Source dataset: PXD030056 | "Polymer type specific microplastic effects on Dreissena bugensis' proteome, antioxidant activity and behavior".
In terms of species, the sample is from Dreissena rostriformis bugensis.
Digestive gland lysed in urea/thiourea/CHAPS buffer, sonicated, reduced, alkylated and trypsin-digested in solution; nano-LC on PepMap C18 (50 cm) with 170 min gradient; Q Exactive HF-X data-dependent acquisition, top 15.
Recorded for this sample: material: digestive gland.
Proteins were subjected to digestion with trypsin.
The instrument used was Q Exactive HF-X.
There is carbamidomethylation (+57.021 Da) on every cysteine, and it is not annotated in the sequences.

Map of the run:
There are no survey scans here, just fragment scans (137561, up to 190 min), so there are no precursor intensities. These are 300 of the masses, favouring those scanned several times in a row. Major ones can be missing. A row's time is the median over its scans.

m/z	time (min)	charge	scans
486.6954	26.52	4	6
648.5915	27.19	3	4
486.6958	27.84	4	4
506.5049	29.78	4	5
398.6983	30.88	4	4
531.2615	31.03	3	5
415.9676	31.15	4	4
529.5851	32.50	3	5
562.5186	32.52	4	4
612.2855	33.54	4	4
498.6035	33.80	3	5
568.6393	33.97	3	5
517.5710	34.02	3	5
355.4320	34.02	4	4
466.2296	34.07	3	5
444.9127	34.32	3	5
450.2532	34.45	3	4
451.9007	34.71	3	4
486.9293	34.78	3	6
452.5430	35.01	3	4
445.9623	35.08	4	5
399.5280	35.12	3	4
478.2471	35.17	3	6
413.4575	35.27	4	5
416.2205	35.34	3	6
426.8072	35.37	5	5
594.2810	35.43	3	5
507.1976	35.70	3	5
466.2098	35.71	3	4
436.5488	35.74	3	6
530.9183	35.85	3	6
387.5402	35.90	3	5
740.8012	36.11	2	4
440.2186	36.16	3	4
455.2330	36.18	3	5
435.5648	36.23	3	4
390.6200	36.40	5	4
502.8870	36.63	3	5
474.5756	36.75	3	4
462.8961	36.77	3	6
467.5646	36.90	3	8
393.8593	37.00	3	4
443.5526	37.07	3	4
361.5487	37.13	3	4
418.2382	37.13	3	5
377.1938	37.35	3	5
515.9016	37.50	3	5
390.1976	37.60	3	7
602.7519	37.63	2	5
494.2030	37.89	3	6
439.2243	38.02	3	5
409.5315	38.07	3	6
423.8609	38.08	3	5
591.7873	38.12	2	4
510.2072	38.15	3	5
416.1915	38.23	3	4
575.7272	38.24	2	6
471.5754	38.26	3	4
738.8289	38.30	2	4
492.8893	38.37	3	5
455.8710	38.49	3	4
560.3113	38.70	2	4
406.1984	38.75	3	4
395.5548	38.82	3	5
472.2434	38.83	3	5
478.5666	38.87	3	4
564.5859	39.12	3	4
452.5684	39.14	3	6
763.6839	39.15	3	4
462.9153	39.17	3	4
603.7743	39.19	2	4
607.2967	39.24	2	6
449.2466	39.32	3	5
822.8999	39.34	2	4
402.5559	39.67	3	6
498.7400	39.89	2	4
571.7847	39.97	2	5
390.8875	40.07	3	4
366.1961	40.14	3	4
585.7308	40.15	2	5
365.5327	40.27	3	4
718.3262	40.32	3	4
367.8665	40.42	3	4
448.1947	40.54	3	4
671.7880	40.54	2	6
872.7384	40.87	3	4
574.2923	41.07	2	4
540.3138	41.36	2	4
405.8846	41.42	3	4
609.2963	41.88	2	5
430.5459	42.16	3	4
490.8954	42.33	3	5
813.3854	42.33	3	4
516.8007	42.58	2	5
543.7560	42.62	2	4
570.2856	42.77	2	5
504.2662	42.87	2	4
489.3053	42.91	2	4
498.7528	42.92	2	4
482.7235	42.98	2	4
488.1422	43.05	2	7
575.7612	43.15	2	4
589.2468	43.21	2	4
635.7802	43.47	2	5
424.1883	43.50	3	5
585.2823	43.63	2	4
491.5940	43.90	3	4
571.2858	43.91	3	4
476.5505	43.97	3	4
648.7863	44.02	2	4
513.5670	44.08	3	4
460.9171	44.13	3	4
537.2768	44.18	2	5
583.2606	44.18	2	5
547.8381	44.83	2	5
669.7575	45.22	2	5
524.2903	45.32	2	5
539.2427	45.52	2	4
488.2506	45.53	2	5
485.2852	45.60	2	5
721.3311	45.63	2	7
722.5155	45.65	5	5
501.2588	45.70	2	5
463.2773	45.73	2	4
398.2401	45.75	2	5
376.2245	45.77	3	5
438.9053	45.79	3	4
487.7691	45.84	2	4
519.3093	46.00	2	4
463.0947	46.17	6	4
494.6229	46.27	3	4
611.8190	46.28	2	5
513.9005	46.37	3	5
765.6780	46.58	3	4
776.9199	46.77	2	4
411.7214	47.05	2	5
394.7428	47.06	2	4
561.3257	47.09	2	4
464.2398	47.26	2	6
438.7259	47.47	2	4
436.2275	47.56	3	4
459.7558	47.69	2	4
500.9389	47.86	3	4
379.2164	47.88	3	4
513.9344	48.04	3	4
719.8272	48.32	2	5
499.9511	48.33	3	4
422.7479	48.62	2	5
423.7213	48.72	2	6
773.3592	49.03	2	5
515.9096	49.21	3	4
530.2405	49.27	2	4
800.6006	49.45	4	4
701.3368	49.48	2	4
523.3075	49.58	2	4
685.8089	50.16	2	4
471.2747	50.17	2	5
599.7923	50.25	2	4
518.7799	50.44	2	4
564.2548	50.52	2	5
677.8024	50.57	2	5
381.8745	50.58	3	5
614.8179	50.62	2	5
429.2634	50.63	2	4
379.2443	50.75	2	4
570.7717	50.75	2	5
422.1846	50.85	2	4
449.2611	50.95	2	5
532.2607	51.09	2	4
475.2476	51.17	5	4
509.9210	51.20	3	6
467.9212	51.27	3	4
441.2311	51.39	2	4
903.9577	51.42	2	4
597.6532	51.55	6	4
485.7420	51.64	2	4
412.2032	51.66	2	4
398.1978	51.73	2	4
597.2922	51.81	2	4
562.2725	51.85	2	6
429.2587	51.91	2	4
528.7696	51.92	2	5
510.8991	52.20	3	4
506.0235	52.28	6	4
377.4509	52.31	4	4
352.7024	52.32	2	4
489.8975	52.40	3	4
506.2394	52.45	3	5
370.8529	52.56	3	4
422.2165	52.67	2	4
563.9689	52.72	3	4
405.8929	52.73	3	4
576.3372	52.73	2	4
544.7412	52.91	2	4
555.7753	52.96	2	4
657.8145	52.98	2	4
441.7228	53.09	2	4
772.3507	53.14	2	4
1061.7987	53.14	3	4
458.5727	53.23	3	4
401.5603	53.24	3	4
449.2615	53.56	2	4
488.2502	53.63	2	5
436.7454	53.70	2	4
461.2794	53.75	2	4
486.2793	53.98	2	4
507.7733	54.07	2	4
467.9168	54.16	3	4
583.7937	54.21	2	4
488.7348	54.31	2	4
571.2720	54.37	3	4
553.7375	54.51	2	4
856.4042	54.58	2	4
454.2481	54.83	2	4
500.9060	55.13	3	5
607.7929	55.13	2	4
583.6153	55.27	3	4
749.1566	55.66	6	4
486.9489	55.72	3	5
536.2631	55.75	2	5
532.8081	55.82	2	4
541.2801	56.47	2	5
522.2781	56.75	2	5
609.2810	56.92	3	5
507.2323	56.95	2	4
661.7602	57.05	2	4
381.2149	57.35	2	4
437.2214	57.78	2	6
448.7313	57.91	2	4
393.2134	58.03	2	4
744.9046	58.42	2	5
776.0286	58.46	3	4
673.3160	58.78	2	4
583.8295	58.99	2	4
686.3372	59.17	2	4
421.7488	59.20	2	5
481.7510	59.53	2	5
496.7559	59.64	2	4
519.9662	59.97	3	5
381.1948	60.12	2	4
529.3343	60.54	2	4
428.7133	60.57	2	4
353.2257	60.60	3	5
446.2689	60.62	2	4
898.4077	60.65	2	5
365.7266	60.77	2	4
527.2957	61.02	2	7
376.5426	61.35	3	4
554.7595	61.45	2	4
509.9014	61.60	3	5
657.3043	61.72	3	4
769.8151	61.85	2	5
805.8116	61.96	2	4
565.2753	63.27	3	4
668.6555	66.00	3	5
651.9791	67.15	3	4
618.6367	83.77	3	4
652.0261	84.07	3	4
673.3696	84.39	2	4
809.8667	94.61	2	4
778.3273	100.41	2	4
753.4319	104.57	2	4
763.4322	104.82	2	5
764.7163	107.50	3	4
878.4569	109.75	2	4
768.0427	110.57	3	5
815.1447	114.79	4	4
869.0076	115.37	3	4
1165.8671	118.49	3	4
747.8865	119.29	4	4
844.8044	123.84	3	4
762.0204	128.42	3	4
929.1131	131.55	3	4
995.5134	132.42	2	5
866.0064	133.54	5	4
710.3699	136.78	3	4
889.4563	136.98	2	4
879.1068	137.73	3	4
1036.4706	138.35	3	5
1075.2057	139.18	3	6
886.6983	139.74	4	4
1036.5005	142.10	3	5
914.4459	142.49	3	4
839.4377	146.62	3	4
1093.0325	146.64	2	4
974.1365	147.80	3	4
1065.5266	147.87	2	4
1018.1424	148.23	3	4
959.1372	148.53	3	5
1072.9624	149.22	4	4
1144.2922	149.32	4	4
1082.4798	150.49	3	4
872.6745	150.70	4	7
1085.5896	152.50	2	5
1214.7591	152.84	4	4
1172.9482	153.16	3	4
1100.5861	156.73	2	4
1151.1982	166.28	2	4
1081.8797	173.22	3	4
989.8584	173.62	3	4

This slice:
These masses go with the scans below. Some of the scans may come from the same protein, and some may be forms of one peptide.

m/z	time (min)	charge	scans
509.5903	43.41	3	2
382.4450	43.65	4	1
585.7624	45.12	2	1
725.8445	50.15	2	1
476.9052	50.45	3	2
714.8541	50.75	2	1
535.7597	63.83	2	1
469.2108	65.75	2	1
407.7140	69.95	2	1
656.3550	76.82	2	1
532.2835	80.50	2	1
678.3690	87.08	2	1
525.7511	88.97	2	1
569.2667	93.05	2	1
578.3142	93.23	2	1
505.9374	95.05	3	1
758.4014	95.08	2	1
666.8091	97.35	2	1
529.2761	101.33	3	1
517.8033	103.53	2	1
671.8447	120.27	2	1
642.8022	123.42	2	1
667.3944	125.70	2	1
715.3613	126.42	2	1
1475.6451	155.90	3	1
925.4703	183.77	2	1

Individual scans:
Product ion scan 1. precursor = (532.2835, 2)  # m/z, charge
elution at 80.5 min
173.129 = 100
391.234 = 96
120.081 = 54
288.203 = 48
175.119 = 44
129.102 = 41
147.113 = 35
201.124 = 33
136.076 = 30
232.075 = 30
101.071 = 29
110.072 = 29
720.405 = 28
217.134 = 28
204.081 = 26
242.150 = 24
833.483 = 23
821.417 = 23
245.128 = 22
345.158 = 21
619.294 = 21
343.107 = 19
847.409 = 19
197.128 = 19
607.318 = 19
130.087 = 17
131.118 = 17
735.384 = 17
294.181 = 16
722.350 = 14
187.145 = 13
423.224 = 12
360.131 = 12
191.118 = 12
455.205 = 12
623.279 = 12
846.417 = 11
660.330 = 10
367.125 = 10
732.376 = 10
Peak identities: [(101.07, "Q immonium"), (120.08, "F immonium"), (175.12, "y1"), (242.15, "b2"), (623.28, "y5"), (722.35, "y6"), (821.42, "y7")]
Suggested sequence: LQVVADFDR via the M+1 peak
Match confidence: 0.75
Also possible: n/a
Protein: 5'-nucleotidase (DPMN_182269, A0A9D4I603, Dreissena polymorpha), if the peptide is right

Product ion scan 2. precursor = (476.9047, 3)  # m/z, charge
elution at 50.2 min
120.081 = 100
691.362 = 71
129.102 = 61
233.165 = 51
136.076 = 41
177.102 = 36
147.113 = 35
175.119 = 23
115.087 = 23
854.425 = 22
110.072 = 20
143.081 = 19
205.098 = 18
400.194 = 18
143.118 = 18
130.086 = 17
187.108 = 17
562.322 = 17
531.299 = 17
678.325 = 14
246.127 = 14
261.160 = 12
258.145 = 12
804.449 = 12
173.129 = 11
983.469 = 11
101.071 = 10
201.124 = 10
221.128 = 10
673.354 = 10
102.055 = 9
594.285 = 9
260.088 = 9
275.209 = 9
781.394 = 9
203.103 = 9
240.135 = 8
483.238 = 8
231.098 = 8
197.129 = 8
Peak identities: [(102.06, "E immonium"), (115.09, "a2"), (120.08, "F immonium"), (129.10, "y1-H2O"), (130.09, "y1-NH3"), (136.08, "Y immonium"), (143.08, "b2"), (147.11, "y1"), (177.10, "internal-GF-CO"), (203.10, "internal-TE-CO"), (205.10, "internal-GF"), (231.10, "internal-TE"), (258.15, "y2-H2O"), (483.24, "y8-H2O++"), (562.32, "y5"), (594.29, "y10++"), (673.35, "y6-H2O"), (691.36, "y6"), (854.43, "y7"), (983.47, "y8")]
Suggested sequence: AAVGFEYEGKTEK
Match confidence: 0.99
Also possible: n/a
Protein: SH3 domain-containing protein (DPMN_053026, A0A9D4CMY5, Dreissena polymorpha)

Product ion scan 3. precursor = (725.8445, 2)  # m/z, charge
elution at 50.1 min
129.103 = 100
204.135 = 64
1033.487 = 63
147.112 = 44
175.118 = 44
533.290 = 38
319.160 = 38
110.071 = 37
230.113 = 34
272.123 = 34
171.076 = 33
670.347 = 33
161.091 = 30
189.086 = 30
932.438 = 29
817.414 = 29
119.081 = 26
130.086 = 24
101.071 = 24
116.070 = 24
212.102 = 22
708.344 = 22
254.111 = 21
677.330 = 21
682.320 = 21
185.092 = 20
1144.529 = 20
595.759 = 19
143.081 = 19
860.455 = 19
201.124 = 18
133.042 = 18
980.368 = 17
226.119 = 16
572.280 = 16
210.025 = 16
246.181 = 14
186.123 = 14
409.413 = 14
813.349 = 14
Peak identities: [(101.07, "Q immonium"), (110.07, "H immonium"), (129.10, "y1-H2O"), (130.09, "y1-NH3"), (147.11, "y1"), (161.09, "a2"), (171.08, "b2-H2O"), (186.12, "y2-H2O"), (189.09, "b2"), (204.14, "y2"), (212.10, "internal-TQ-H2O"), (230.11, "internal-TQ"), (272.12, "b3-H2O"), (319.16, "y3"), (533.29, "y5"), (670.35, "y6"), (682.32, "y12++"), (817.41, "y7"), (932.44, "y8"), (1033.49, "y9"), (1144.53, "y10-NH3")]
Suggested sequence: STTQTDFHTLDGK
Match confidence: 0.99
Also possible: n/a
Protein: Serpin domain-containing protein (DPMN_169017, A0A9D4F1U4, Dreissena polymorpha)

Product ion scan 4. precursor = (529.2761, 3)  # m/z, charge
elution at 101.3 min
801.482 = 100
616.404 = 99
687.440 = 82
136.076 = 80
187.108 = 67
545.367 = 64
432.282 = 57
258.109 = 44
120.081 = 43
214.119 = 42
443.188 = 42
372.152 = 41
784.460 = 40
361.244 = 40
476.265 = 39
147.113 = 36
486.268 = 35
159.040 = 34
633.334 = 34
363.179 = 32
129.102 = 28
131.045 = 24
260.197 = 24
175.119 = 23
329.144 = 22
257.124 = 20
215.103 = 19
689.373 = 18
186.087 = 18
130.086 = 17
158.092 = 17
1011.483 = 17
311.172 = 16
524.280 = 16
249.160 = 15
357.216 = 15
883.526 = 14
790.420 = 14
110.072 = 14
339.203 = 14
Peak identities: [(120.08, "F immonium"), (136.08, "Y immonium"), (158.09, "y1-NH3"), (175.12, "y1"), (363.18, "y3"), (476.27, "y4"), (486.27, "b4"), (633.33, "b5"), (689.37, "y6"), (790.42, "y7"), (1011.48, "b8")]
Suggested sequence: RSLEFYTNVLGMR
Match confidence: 0.99
Also possible: n/a
Protein: lactoylglutathione lyase (DPMN_102025, A0A9D4RA83, Dreissena polymorpha)

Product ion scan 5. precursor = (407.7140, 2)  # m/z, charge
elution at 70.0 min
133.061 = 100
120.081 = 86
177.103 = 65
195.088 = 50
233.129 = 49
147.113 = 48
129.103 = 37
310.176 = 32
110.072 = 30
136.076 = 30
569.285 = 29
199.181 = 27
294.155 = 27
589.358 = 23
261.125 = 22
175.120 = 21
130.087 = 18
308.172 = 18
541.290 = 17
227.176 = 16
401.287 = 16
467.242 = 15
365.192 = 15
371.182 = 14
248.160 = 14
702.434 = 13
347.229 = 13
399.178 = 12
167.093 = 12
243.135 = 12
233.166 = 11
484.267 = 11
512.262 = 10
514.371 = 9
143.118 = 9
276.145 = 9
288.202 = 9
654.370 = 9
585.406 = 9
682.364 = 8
Peak identities: [(110.07, "H immonium"), (120.08, "F immonium"), (133.06, "y1"), (177.10, "a2"), (308.17, "internal-GHI"), (365.19, "internal-GHIG"), (371.18, "a4"), (399.18, "b4"), (484.27, "a5"), (512.26, "b5"), (541.29, "a6"), (569.29, "b6"), (654.37, "a7"), (682.36, "b7")]
Suggested sequence: GFGHIGIN
Match confidence: 0.95
Also possible: n/a
Protein: lactoylglutathione lyase (DPMN_102025, A0A9D4RA83, Dreissena polymorpha)

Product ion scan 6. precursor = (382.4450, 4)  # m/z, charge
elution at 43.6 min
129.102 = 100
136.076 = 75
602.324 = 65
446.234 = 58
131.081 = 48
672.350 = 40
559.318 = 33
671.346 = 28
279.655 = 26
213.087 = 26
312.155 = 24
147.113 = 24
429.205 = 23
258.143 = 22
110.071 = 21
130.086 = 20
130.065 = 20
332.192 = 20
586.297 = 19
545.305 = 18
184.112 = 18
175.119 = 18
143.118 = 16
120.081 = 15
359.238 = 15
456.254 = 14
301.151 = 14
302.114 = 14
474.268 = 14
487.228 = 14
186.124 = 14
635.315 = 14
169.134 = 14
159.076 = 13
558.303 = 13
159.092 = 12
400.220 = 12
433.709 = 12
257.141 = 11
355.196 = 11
Peak identities: [(110.07, "H immonium"), (129.10, "y1-H2O"), (130.09, "y1-NH3"), (131.08, "a2"), (147.11, "y1"), (159.08, "b2"), (159.09, "W immonium"), (258.14, "b3"), (456.25, "y7++"), (635.32, "y10++")]
Suggested sequence: SAVGWDHQEKLEK
Match confidence: 0.90
Also possible: n/a
Protein: SH3 domain-containing protein (DPMN_053026, A0A9D4CMY5, Dreissena polymorpha)

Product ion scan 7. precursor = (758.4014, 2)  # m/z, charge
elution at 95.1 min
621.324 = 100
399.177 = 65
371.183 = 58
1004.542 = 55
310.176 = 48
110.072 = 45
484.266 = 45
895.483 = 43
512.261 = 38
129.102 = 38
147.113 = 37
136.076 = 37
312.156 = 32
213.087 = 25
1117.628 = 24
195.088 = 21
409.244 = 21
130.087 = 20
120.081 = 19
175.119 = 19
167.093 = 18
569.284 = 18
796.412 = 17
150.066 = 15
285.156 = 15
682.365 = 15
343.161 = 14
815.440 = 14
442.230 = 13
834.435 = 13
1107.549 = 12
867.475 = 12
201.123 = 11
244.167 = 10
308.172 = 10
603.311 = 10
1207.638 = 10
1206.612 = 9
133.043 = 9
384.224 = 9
Relative to scan 5, this peptide measures about 701.37 Da heavier. Recurring here: scan 5's b4, b5, b6 and b7. Moved by the same mass: scan 5's y1 to 834.44 (y7 here).
Peak identities: [(110.07, "H immonium"), (120.08, "F immonium"), (129.10, "y1-H2O"), (130.09, "y1-NH3"), (136.08, "Y immonium"), (147.11, "y1"), (167.09, "internal-GH-CO"), (195.09, "internal-GH"), (213.09, "internal-PD"), (285.16, "internal-GIN"), (308.17, "internal-GHI"), (310.18, "y2"), (312.16, "internal-VPD"), (371.18, "a4"), (384.22, "internal-GINV"), (399.18, "b4"), (409.24, "y3"), (484.27, "a5"), (512.26, "b5"), (569.28, "b6"), (603.31, "y5-H2O"), (621.32, "y5"), (682.37, "b7"), (796.41, "b8"), (834.44, "y7"), (895.48, "b9"), (1004.54, "y9"), (1107.55, "b11"), (1117.63, "y10")]
Suggested sequence: GFGHIGINVPDVYK
Match confidence: 0.99
Also possible: n/a
Protein: lactoylglutathione lyase (DPMN_102025, A0A9D4RA83, Dreissena polymorpha)

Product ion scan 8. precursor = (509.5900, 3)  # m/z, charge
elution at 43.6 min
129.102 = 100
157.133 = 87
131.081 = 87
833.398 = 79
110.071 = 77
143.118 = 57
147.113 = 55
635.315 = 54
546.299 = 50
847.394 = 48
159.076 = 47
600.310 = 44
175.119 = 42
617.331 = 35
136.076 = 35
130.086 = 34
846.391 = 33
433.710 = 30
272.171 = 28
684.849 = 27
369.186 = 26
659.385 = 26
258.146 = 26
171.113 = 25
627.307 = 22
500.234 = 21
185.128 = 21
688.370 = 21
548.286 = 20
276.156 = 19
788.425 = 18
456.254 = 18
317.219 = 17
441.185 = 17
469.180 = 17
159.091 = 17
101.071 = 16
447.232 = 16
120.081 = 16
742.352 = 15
The same neutral mass as scan 6, in a different charge state and at about the same time. Recurring here: that scan's b2, b3, y1, y7++ and y10++.
Peak identities: [(101.07, "Q immonium"), (110.07, "H immonium"), (129.10, "y1-H2O"), (130.09, "y1-NH3"), (131.08, "a2"), (147.11, "y1"), (159.08, "b2"), (159.09, "W immonium"), (258.15, "b3"), (276.16, "y2"), (456.25, "y7++"), (635.32, "y10++"), (684.85, "y11++")]
Suggested sequence: SAVGWDHQEKLEK
Match confidence: 0.90
Also possible: n/a
Protein: SH3 domain-containing protein (DPMN_053026, A0A9D4CMY5, Dreissena polymorpha)

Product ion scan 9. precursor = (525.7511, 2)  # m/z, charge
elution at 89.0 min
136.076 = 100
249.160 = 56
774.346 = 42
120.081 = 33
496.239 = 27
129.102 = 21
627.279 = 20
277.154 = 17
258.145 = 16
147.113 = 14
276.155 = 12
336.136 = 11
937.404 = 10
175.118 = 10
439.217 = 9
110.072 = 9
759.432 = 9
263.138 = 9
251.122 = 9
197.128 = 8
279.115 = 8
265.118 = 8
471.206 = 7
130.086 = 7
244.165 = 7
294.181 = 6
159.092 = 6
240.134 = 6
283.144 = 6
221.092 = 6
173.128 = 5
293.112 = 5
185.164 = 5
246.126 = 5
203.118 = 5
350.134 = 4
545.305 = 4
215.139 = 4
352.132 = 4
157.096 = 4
Peak identities: [(120.08, "F immonium"), (129.10, "y1-H2O"), (130.09, "y1-NH3"), (136.08, "Y immonium"), (147.11, "y1"), (221.09, "internal-GY"), (249.16, "a2"), (251.12, "internal-FM-CO"), (258.15, "y2-H2O"), (265.12, "internal-YE-CO"), (276.16, "y2"), (277.15, "b2"), (279.12, "internal-FM"), (293.11, "internal-YE"), (336.14, "internal-FMG"), (350.13, "internal-GYE"), (352.13, "internal-MGY"), (439.22, "y3"), (496.24, "y4"), (627.28, "y5"), (774.35, "y6"), (937.40, "y7")]
Suggested sequence: LYFMGYEK
Match confidence: 0.99
Also possible: n/a
Protein: lactoylglutathione lyase (DPMN_102025, A0A9D4RA83, Dreissena polymorpha)

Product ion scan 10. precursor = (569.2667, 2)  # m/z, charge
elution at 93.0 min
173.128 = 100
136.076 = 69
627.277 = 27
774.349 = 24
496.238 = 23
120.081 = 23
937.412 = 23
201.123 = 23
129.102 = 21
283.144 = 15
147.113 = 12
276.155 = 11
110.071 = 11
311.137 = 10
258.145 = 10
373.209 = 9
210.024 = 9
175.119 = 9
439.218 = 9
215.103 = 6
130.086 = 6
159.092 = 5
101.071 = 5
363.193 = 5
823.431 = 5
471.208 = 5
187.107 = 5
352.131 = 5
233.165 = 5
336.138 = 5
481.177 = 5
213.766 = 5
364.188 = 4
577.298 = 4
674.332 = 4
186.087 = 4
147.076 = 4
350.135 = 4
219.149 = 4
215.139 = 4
Against scan 9, this peptide measures about 87.03 Da heavier. Shared peaks include that scan's y1, y2, y3, y4, y5, y6 and y7. Moved by the same mass: scan 9's b2 to 364.19 (b3 here).
Peak identities: [(120.08, "F immonium"), (129.10, "y1-H2O"), (130.09, "y1-NH3"), (136.08, "Y immonium"), (147.11, "y1"), (173.13, "a2"), (201.12, "b2"), (258.15, "y2-H2O"), (276.16, "y2"), (283.14, "internal-YF-CO"), (311.14, "internal-YF"), (336.14, "internal-FMG"), (350.14, "internal-GYE"), (352.13, "internal-MGY"), (364.19, "b3"), (439.22, "y3"), (481.18, "internal-MGYE"), (496.24, "y4"), (627.28, "y5"), (774.35, "y6"), (937.41, "y7")]
Suggested sequence: SLYFMGYEK
Match confidence: 0.99
Also possible: n/a
Protein: lactoylglutathione lyase (DPMN_102025, A0A9D4RA83, Dreissena polymorpha)

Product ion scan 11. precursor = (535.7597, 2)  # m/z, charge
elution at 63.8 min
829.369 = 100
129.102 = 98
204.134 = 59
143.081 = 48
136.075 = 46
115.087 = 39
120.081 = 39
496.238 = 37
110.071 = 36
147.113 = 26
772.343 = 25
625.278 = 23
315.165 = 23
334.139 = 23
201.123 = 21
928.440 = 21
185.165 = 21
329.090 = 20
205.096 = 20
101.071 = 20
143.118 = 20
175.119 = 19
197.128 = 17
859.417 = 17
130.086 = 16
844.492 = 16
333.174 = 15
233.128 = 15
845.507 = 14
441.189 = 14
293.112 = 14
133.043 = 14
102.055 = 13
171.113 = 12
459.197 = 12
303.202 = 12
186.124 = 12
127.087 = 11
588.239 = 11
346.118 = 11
Relative to scan 2, this peptide measures about 358.19 Da lighter. Shared peaks include scan 2's b2 and y1. Moved by the same mass: scan 2's y5 to 204.13 (y2 here), y6 to 333.17 (y3 here), y7 to 496.24 (y4 here), y8 to 625.28 (y5 here).
Peak identities: [(102.06, "E immonium"), (115.09, "a2"), (120.08, "F immonium"), (129.10, "y1-H2O"), (130.09, "y1-NH3"), (136.08, "Y immonium"), (143.08, "b2"), (143.12, "internal-AV-CO"), (147.11, "y1"), (171.11, "internal-AV"), (186.12, "y2-H2O"), (204.13, "y2"), (205.10, "internal-GF"), (293.11, "internal-EY"), (315.17, "y3-H2O"), (333.17, "y3"), (334.14, "internal-GFE"), (496.24, "y4"), (625.28, "y5"), (772.34, "y6"), (829.37, "y7"), (928.44, "y8")]
Suggested sequence: AAVGFEYEGK
Match confidence: 0.99
Also possible: n/a
Protein: SH3 domain-containing protein (DPMN_053026, A0A9D4CMY5, Dreissena polymorpha)

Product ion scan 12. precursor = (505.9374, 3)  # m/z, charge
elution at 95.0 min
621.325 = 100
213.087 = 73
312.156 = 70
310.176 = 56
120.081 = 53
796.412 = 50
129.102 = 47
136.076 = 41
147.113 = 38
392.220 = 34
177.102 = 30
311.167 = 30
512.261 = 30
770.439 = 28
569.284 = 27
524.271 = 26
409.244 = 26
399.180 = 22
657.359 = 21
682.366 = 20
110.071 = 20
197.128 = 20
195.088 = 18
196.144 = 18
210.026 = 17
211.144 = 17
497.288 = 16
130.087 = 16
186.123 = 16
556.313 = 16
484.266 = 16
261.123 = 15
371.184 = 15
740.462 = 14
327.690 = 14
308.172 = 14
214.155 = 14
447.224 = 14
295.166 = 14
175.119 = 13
The same neutral mass as scan 7, at another charge and at about the same time. Recurring here: scan 7's b5, b6, b7, b8, y1, y2, y3 and y5.
Peak identities: [(110.07, "H immonium"), (120.08, "F immonium"), (129.10, "y1-H2O"), (130.09, "y1-NH3"), (136.08, "Y immonium"), (147.11, "y1"), (177.10, "a2"), (195.09, "internal-GH"), (197.13, "internal-VP"), (213.09, "internal-PD"), (308.17, "internal-GHI"), (310.18, "y2"), (311.17, "y5++"), (312.16, "internal-VPD"), (371.18, "a4"), (392.22, "y3-NH3"), (399.18, "b4"), (409.24, "y3"), (484.27, "a5"), (512.26, "b5"), (524.27, "y4"), (569.28, "b6"), (621.33, "y5"), (682.37, "b7"), (796.41, "b8")]
Suggested sequence: GFGHIGINVPDVYK
Match confidence: 0.99
Also possible: n/a
Protein: lactoylglutathione lyase (DPMN_102025, A0A9D4RA83, Dreissena polymorpha)

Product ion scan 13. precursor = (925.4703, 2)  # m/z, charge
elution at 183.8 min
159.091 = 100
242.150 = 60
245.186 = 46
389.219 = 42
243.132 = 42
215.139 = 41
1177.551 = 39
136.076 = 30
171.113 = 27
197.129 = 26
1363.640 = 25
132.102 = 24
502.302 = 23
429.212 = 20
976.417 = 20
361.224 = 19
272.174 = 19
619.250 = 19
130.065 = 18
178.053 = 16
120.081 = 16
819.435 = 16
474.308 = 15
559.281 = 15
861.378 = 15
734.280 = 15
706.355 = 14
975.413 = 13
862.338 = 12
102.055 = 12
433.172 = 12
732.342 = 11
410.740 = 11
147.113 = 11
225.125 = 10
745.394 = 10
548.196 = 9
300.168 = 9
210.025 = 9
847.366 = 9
Peak identities: [(102.06, "E immonium"), (120.08, "F immonium"), (132.10, "y1"), (136.08, "Y immonium"), (159.09, "W immonium"), (171.11, "b2"), (215.14, "internal-IE-CO"), (225.13, "internal-IE-H2O"), (242.15, "b3"), (243.13, "internal-IE"), (245.19, "y2"), (272.17, "internal-WI-CO"), (300.17, "internal-WI"), (361.22, "a4"), (389.22, "b4"), (429.21, "internal-WIE"), (433.17, "internal-PDGY"), (474.31, "a5"), (502.30, "b5"), (619.25, "internal-PDGYW"), (745.39, "b7"), (1177.55, "b11"), (1363.64, "b12")]
Suggested sequence: GLAFIQDPDGYWIEIL
Match confidence: 0.99
Also possible: n/a
Protein: lactoylglutathione lyase (DPMN_102025, A0A9D4RA83, Dreissena polymorpha)

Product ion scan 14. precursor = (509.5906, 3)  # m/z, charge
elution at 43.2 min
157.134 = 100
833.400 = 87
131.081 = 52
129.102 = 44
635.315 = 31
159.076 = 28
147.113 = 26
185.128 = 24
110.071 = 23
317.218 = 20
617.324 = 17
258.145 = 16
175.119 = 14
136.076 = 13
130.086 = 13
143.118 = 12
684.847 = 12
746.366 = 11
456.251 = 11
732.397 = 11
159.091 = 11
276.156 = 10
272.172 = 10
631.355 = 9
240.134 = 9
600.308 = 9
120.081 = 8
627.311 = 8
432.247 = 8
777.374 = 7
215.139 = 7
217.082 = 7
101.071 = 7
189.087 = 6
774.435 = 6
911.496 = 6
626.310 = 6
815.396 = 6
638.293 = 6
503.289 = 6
The same neutral mass as scan 6, in a different charge state and at about the same time. The peaks in common include that scan's b2, b3, y1, y7++ and y10++.
Peak identities: [(101.07, "Q immonium"), (110.07, "H immonium"), (129.10, "y1-H2O"), (130.09, "y1-NH3"), (131.08, "a2"), (147.11, "y1"), (159.08, "b2"), (159.09, "W immonium"), (240.13, "b3-H2O"), (258.15, "b3"), (276.16, "y2"), (456.25, "y7++"), (626.31, "b11++"), (635.32, "y10++"), (684.85, "y11++"), (774.44, "y6"), (911.50, "y7")]
Suggested sequence: SAVGWDHQEKLEK
Match confidence: 0.99
Also possible: n/a
Protein: SH3 domain-containing protein (DPMN_053026, A0A9D4CMY5, Dreissena polymorpha)

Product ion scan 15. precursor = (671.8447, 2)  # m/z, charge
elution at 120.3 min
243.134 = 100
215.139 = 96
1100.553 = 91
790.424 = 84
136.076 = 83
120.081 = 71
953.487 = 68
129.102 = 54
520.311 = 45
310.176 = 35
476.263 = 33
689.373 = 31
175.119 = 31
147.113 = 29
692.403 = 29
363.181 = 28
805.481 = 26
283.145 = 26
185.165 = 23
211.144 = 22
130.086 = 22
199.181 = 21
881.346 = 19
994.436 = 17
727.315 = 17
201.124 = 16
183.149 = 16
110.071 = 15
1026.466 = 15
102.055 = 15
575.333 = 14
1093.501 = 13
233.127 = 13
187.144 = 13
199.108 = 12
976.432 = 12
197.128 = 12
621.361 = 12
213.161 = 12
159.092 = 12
Compared with scan 4, the neutral mass is about 243.13 Da lighter. Recurring here: that scan's y1, y3, y4, y6 and y7. Moved by the same mass: that scan's b4 to 243.13 (b2 here).
Peak identities: [(102.06, "E immonium"), (120.08, "F immonium"), (136.08, "Y immonium"), (175.12, "y1"), (185.17, "internal-VL-CO"), (213.16, "internal-VL"), (215.14, "a2"), (243.13, "b2"), (363.18, "y3"), (476.26, "y4"), (575.33, "y5"), (689.37, "y6"), (790.42, "y7"), (953.49, "y8"), (1100.55, "y9")]
Suggested sequence: LEFYTNVLGMR
Match confidence: 0.99
Also possible: n/a
Protein: lactoylglutathione lyase (DPMN_102025, A0A9D4RA83, Dreissena polymorpha)

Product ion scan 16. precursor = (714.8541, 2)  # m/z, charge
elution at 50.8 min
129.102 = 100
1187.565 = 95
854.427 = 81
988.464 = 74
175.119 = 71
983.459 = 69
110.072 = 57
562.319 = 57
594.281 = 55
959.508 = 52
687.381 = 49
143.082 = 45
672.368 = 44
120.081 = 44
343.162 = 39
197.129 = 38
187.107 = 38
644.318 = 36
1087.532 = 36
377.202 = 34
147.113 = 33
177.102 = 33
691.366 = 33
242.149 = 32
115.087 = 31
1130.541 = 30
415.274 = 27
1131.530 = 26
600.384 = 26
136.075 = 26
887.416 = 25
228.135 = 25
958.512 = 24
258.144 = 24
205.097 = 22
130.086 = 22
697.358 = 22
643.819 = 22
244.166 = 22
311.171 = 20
Same neutral mass as scan 2, in a different charge state. The peaks in common include that scan's b2, y1, y5, y6, y7, y8 and y10++.
Peak identities: [(115.09, "a2"), (120.08, "F immonium"), (129.10, "y1-H2O"), (130.09, "y1-NH3"), (136.08, "Y immonium"), (143.08, "b2"), (147.11, "y1"), (177.10, "internal-GF-CO"), (205.10, "internal-GF"), (228.14, "internal-AVG"), (242.15, "b3"), (258.14, "y2-H2O"), (377.20, "y3"), (562.32, "y5"), (594.28, "y10++"), (643.82, "y11++"), (691.37, "y6"), (854.43, "y7"), (983.46, "y8"), (1130.54, "y9"), (1187.57, "y10")]
Suggested sequence: AAVGFEYEGKTEK
Match confidence: 0.99
Also possible: n/a
Protein: SH3 domain-containing protein (DPMN_053026, A0A9D4CMY5, Dreissena polymorpha)

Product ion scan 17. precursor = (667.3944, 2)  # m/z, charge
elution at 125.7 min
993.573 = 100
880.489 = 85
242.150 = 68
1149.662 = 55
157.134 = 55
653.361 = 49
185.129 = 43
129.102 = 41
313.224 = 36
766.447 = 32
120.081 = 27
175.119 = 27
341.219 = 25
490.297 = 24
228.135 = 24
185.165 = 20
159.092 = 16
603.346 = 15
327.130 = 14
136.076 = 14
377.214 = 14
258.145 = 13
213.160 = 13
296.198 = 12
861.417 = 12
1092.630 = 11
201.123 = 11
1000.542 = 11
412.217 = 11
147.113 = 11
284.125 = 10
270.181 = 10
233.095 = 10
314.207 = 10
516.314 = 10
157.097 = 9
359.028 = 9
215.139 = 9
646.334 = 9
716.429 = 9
Peak identities: [(129.10, "internal-GV-CO"), (136.08, "Y immonium"), (157.10, "internal-GV"), (157.13, "a2"), (175.12, "y1"), (185.13, "b2"), (185.17, "internal-VL-CO"), (213.16, "internal-VL"), (215.14, "internal-LT"), (228.14, "internal-LN"), (242.15, "b3"), (270.18, "internal-LGV"), (313.22, "a4"), (341.22, "b4"), (377.21, "y3"), (490.30, "y4"), (653.36, "y5"), (766.45, "y6"), (880.49, "y7"), (993.57, "y8"), (1149.66, "y10")]
Suggested sequence: ALGVLNLYLTTR
Match confidence: 0.75
Also possible: n/a

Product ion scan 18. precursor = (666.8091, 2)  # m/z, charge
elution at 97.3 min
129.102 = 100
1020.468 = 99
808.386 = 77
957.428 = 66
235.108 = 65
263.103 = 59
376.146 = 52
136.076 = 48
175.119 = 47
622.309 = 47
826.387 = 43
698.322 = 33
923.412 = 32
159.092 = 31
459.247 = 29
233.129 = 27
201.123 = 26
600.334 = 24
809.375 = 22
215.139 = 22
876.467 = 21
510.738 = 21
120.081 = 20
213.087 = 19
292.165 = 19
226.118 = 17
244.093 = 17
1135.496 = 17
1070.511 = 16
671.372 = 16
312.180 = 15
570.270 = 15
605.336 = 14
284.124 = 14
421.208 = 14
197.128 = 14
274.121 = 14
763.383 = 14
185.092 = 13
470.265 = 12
Peak identities: [(120.08, "F immonium"), (136.08, "Y immonium"), (175.12, "y1"), (235.11, "a2"), (263.10, "b2"), (570.27, "y4"), (826.39, "y6"), (957.43, "y7"), (1070.51, "y8")]
Suggested sequence: DFIMQQTMYR
Match confidence: 0.99
Also possible: n/a
Protein: lactoylglutathione lyase (DPMN_102025, A0A9D4RA83, Dreissena polymorpha)

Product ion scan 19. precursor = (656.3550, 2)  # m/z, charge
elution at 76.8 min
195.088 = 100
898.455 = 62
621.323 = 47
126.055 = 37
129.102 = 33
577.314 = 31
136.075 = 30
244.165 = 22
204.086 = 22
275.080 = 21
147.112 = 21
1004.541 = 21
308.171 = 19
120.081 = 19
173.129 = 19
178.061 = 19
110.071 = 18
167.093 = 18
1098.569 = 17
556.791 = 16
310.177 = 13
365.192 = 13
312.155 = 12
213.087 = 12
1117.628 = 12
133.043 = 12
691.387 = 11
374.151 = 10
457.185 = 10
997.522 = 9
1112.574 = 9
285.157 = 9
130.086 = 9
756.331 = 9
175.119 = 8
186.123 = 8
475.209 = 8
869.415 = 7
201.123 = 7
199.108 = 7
Compared with scan 7, this peptide measures about 204.09 Da lighter. Shared peaks include that scan's y1, y2, y5, y9 and y10. Moved by the same mass: that scan's b4 to 195.09 (b2 here), b5 to 308.17 (b3 here), b6 to 365.19 (b4 here), b9 to 691.39 (b7 here).
Peak identities: [(110.07, "H immonium"), (129.10, "y1-H2O"), (130.09, "y1-NH3"), (136.08, "Y immonium"), (147.11, "y1"), (167.09, "a2"), (195.09, "b2"), (213.09, "internal-PD"), (285.16, "internal-GIN"), (308.17, "b3"), (310.18, "y2"), (312.16, "internal-VPD"), (365.19, "b4"), (621.32, "y5"), (691.39, "b7"), (1004.54, "y9"), (1117.63, "y10")]
Suggested sequence: GHIGINVPDVYK
Match confidence: 0.99
Also possible: n/a
Protein: lactoylglutathione lyase (DPMN_102025, A0A9D4RA83, Dreissena polymorpha)

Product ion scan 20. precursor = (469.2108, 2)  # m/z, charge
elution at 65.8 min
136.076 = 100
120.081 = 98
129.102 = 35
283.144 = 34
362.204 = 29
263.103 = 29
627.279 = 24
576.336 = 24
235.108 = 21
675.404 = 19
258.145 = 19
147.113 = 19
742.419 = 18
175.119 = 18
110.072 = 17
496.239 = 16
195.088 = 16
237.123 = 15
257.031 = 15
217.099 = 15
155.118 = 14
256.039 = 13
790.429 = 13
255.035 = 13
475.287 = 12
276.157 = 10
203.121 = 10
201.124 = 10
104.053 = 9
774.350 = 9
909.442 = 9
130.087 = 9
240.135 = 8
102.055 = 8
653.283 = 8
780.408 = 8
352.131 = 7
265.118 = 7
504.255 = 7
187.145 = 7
Relative to scan 9, the neutral mass is about 113.08 Da lighter. Recurring here: that scan's y1, y2, y4, y5 and y6.
Peak identities: [(102.06, "E immonium"), (104.05, "M immonium"), (120.08, "F immonium"), (129.10, "y1-H2O"), (130.09, "y1-NH3"), (136.08, "Y immonium"), (147.11, "y1"), (258.15, "y2-H2O"), (276.16, "y2"), (283.14, "a2"), (352.13, "internal-MGY"), (496.24, "y4"), (627.28, "y5"), (774.35, "y6")]
Suggested sequence: YFMGYEK
Match confidence: 0.99
Also possible: n/a
Protein: lactoylglutathione lyase (DPMN_102025, A0A9D4RA83, Dreissena polymorpha)

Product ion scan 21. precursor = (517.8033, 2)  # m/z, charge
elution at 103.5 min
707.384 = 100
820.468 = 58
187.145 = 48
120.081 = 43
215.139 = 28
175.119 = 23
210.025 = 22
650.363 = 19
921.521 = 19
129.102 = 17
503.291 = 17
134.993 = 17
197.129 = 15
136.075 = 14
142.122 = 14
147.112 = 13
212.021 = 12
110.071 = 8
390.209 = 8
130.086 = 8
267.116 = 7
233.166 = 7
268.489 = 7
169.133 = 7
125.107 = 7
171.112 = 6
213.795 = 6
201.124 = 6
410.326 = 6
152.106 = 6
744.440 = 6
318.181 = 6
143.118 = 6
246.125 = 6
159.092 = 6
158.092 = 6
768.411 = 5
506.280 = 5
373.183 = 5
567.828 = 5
Peak identities: [(120.08, "F immonium"), (143.12, "internal-IG-CO"), (158.09, "y1-NH3"), (171.11, "internal-IG"), (175.12, "y1"), (187.15, "a2"), (197.13, "b2-H2O"), (215.14, "b2"), (318.18, "internal-IGF"), (373.18, "y3-NH3"), (390.21, "y3"), (503.29, "y4"), (650.36, "y5"), (707.38, "y6"), (820.47, "y7"), (921.52, "y8")]
Suggested sequence: LTIGFLNTR
Match confidence: 0.99
Also possible: n/a
Protein: 5'-nucleotidase (DPMN_182269, A0A9D4I603, Dreissena polymorpha)

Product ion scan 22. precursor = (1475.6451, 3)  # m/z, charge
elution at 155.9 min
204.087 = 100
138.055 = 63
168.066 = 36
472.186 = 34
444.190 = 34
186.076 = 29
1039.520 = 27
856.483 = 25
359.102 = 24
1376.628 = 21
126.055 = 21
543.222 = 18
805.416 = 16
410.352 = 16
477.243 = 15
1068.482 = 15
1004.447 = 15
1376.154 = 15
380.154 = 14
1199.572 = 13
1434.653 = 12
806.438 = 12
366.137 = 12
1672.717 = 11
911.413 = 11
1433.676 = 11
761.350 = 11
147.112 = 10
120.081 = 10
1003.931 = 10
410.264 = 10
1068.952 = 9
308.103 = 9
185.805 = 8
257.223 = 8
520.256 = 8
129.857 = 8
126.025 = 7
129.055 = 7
Peak identities: no assignments
Suggested sequence: no confident match

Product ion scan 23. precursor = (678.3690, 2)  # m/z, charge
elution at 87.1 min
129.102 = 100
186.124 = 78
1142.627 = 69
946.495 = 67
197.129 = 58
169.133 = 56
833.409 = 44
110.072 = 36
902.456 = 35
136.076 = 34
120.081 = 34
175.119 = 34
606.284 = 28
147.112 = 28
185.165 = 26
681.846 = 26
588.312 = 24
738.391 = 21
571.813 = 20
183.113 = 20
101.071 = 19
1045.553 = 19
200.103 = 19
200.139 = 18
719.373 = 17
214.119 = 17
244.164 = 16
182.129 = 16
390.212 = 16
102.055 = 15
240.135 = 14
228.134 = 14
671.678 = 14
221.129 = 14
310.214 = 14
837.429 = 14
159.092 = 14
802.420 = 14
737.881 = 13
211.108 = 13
Peak identities: [(175.12, "y1"), (186.12, "a2"), (214.12, "b2"), (310.21, "internal-PVL"), (390.21, "y3"), (571.81, "y10++"), (606.28, "y5"), (719.37, "y6"), (833.41, "y7"), (946.50, "y8"), (1045.55, "y9"), (1142.63, "y10")]
Suggested sequence: NVPVLNLTDNTR
Match confidence: 0.99
Also possible: n/a
Protein: Cilia- and flagella-associated protein 251 (DPMN_187301, A0A9D4DRA6, Dreissena polymorpha)

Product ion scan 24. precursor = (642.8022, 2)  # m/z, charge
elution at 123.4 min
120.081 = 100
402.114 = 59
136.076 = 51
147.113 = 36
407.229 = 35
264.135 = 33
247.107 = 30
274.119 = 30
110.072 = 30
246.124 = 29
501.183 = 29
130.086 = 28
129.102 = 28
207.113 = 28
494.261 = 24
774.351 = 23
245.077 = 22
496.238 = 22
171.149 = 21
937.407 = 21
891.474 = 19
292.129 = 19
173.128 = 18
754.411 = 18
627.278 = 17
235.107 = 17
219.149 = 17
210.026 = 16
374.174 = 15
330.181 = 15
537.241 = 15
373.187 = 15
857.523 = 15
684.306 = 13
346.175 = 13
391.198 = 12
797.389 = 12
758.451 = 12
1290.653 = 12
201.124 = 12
Against scan 10, the neutral mass is about 147.07 Da heavier. The peaks in common include scan 10's y1, y4, y5, y6 and y7.
Peak identities: [(120.08, "F immonium"), (129.10, "y1-H2O"), (130.09, "y1-NH3"), (136.08, "Y immonium"), (147.11, "y1"), (207.11, "a2"), (235.11, "b2"), (330.18, "b3-H2O"), (496.24, "y4"), (627.28, "y5"), (774.35, "y6"), (937.41, "y7")]
Suggested sequence: FSLYFMGYEK
Match confidence: 0.99
Also possible: n/a
Protein: lactoylglutathione lyase (DPMN_102025, A0A9D4RA83, Dreissena polymorpha)

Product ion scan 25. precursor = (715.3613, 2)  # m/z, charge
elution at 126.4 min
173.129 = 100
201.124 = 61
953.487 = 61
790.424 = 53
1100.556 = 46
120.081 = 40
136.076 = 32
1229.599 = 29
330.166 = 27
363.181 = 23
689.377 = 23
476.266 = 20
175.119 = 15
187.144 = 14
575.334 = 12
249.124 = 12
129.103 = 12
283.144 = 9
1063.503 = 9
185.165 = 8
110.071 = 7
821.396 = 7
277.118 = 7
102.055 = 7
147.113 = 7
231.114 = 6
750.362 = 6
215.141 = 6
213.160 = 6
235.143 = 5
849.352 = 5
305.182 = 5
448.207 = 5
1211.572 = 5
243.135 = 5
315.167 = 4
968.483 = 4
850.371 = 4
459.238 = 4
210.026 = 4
Against scan 15, this peptide measures about 87.03 Da heavier. Shared peaks include scan 15's y1, y3, y4, y5, y6, y7, y8 and y9. Moved by the same mass: that scan's b2 to 330.17 (b3 here).
Peak identities: [(102.06, "E immonium"), (120.08, "F immonium"), (136.08, "Y immonium"), (173.13, "a2"), (175.12, "y1"), (185.17, "internal-VL-CO"), (201.12, "b2"), (213.16, "internal-VL"), (215.14, "internal-LE-CO"), (243.14, "internal-LE"), (249.12, "internal-EF-CO"), (277.12, "internal-EF"), (315.17, "internal-TNV"), (330.17, "b3"), (363.18, "y3"), (459.24, "y4-NH3"), (476.27, "y4"), (575.33, "y5"), (689.38, "y6"), (790.42, "y7"), (953.49, "y8"), (1100.56, "y9"), (1229.60, "y10")]
Suggested sequence: SLEFYTNVLGMR
Match confidence: 0.99
Also possible: n/a
Protein: lactoylglutathione lyase (DPMN_102025, A0A9D4RA83, Dreissena polymorpha)

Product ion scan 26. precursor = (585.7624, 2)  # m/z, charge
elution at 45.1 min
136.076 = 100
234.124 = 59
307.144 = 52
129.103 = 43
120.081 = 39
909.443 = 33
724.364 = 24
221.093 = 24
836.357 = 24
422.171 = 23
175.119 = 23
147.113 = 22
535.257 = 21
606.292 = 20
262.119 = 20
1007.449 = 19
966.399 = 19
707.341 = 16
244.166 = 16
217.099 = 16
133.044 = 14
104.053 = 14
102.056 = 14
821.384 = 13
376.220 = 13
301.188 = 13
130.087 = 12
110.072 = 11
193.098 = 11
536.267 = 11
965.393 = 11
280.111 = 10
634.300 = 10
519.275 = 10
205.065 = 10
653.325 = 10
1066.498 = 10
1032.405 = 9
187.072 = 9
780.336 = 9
Peak identities: [(102.06, "E immonium"), (129.10, "y1-H2O"), (130.09, "y1-NH3"), (133.04, "C(cam) immonium"), (136.08, "Y immonium"), (147.11, "y1"), (187.07, "internal-GE"), (193.10, "a2"), (221.09, "b2"), (307.14, "y2"), (422.17, "y3"), (535.26, "y4"), (606.29, "y5"), (707.34, "y6"), (821.38, "y7"), (1007.45, "y9")]
Suggested sequence: YGENTALDCK
Match confidence: 0.90
Also possible: n/a
Protein: a variant or close relative of Serpin domain-containing protein (DPMN_169017, A0A9D4F1U4, Dreissena polymorpha)

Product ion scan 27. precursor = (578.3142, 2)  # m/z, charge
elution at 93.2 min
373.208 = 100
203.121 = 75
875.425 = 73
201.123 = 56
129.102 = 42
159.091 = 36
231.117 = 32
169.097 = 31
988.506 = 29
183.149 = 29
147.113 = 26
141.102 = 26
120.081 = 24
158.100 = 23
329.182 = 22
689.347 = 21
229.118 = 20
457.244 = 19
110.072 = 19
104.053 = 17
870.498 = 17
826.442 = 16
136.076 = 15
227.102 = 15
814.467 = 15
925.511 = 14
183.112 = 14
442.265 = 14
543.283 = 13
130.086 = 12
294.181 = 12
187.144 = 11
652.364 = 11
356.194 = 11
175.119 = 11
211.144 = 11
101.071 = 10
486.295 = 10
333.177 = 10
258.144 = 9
Peak identities: [(104.05, "M immonium"), (120.08, "F immonium"), (129.10, "y1-H2O"), (130.09, "y1-NH3"), (136.08, "Y immonium"), (147.11, "y1"), (203.12, "a2"), (231.12, "b2"), (294.18, "y2"), (356.19, "internal-VANA"), (457.24, "y3"), (826.44, "y7"), (925.51, "y8")]
Suggested sequence: MVVANAIYFK
Match confidence: 0.99
Also possible: n/a
Protein: Serpin domain-containing protein (DPMN_169017, A0A9D4F1U4, Dreissena polymorpha)

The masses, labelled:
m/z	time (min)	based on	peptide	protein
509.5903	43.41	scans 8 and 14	SAVGWDHQEKLEK	SH3 domain-containing protein (A0A9D4CMY5)
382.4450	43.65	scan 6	SAVGWDHQEKLEK	SH3 domain-containing protein (A0A9D4CMY5)
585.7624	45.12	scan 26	YGENTALDCK	a variant or close relative of Serpin domain-containing protein (A0A9D4F1U4)
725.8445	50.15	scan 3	STTQTDFHTLDGK	Serpin domain-containing protein (A0A9D4F1U4)
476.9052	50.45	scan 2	AAVGFEYEGKTEK	SH3 domain-containing protein (A0A9D4CMY5)
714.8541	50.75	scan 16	AAVGFEYEGKTEK	SH3 domain-containing protein (A0A9D4CMY5)
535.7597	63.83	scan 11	AAVGFEYEGK	SH3 domain-containing protein (A0A9D4CMY5)
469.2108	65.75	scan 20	YFMGYEK	lactoylglutathione lyase (A0A9D4RA83)
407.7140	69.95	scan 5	GFGHIGIN	lactoylglutathione lyase (A0A9D4RA83)
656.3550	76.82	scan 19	GHIGINVPDVYK	lactoylglutathione lyase (A0A9D4RA83)
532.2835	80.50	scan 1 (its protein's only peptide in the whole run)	LQVVADFDR via the M+1 peak (uncertain)	5'-nucleotidase (A0A9D4I603), if the peptide is right (rests on one peptide)
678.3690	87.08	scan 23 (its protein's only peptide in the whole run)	NVPVLNLTDNTR	Cilia- and flagella-associated protein 251 (A0A9D4DRA6) (rests on one peptide)
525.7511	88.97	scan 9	LYFMGYEK	lactoylglutathione lyase (A0A9D4RA83)
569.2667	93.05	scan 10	SLYFMGYEK	lactoylglutathione lyase (A0A9D4RA83)
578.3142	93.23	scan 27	MVVANAIYFK	Serpin domain-containing protein (A0A9D4F1U4)
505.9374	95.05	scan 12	GFGHIGINVPDVYK	lactoylglutathione lyase (A0A9D4RA83)
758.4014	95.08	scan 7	GFGHIGINVPDVYK	lactoylglutathione lyase (A0A9D4RA83)
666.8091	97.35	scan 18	DFIMQQTMYR	lactoylglutathione lyase (A0A9D4RA83)
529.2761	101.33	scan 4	RSLEFYTNVLGMR	lactoylglutathione lyase (A0A9D4RA83)
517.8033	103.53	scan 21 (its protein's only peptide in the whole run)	LTIGFLNTR	5'-nucleotidase (A0A9D4I603) (rests on one peptide)
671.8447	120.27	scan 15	LEFYTNVLGMR	lactoylglutathione lyase (A0A9D4RA83)
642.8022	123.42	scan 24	FSLYFMGYEK	lactoylglutathione lyase (A0A9D4RA83)
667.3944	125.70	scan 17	ALGVLNLYLTTR (uncertain)	-
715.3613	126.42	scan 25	SLEFYTNVLGMR	lactoylglutathione lyase (A0A9D4RA83)
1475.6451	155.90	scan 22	unknown	-
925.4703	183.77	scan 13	GLAFIQDPDGYWIEIL	lactoylglutathione lyase (A0A9D4RA83)

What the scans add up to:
- Scans 2, 6, 8, 11, 14 and 16: 3 peptides of SH3 domain-containing protein (DPMN_053026, A0A9D4CMY5, Dreissena polymorpha). These scans cover residues 136-148 and 210-222 of its 563 residues.
- Scans 3, 26 and 27: 3 peptides of Serpin domain-containing protein (DPMN_169017, A0A9D4F1U4, Dreissena polymorpha) or of its close relatives.
- Scans 4, 5, 7, 9, 10, 12, 13, 15, 18, 19, 20, 24 and 25: 12 peptides of lactoylglutathione lyase (DPMN_102025, A0A9D4RA83, Dreissena polymorpha). These scans cover residues 24-33, 39-51, 63-72, 119-132 and 155-170 of its 179 residues.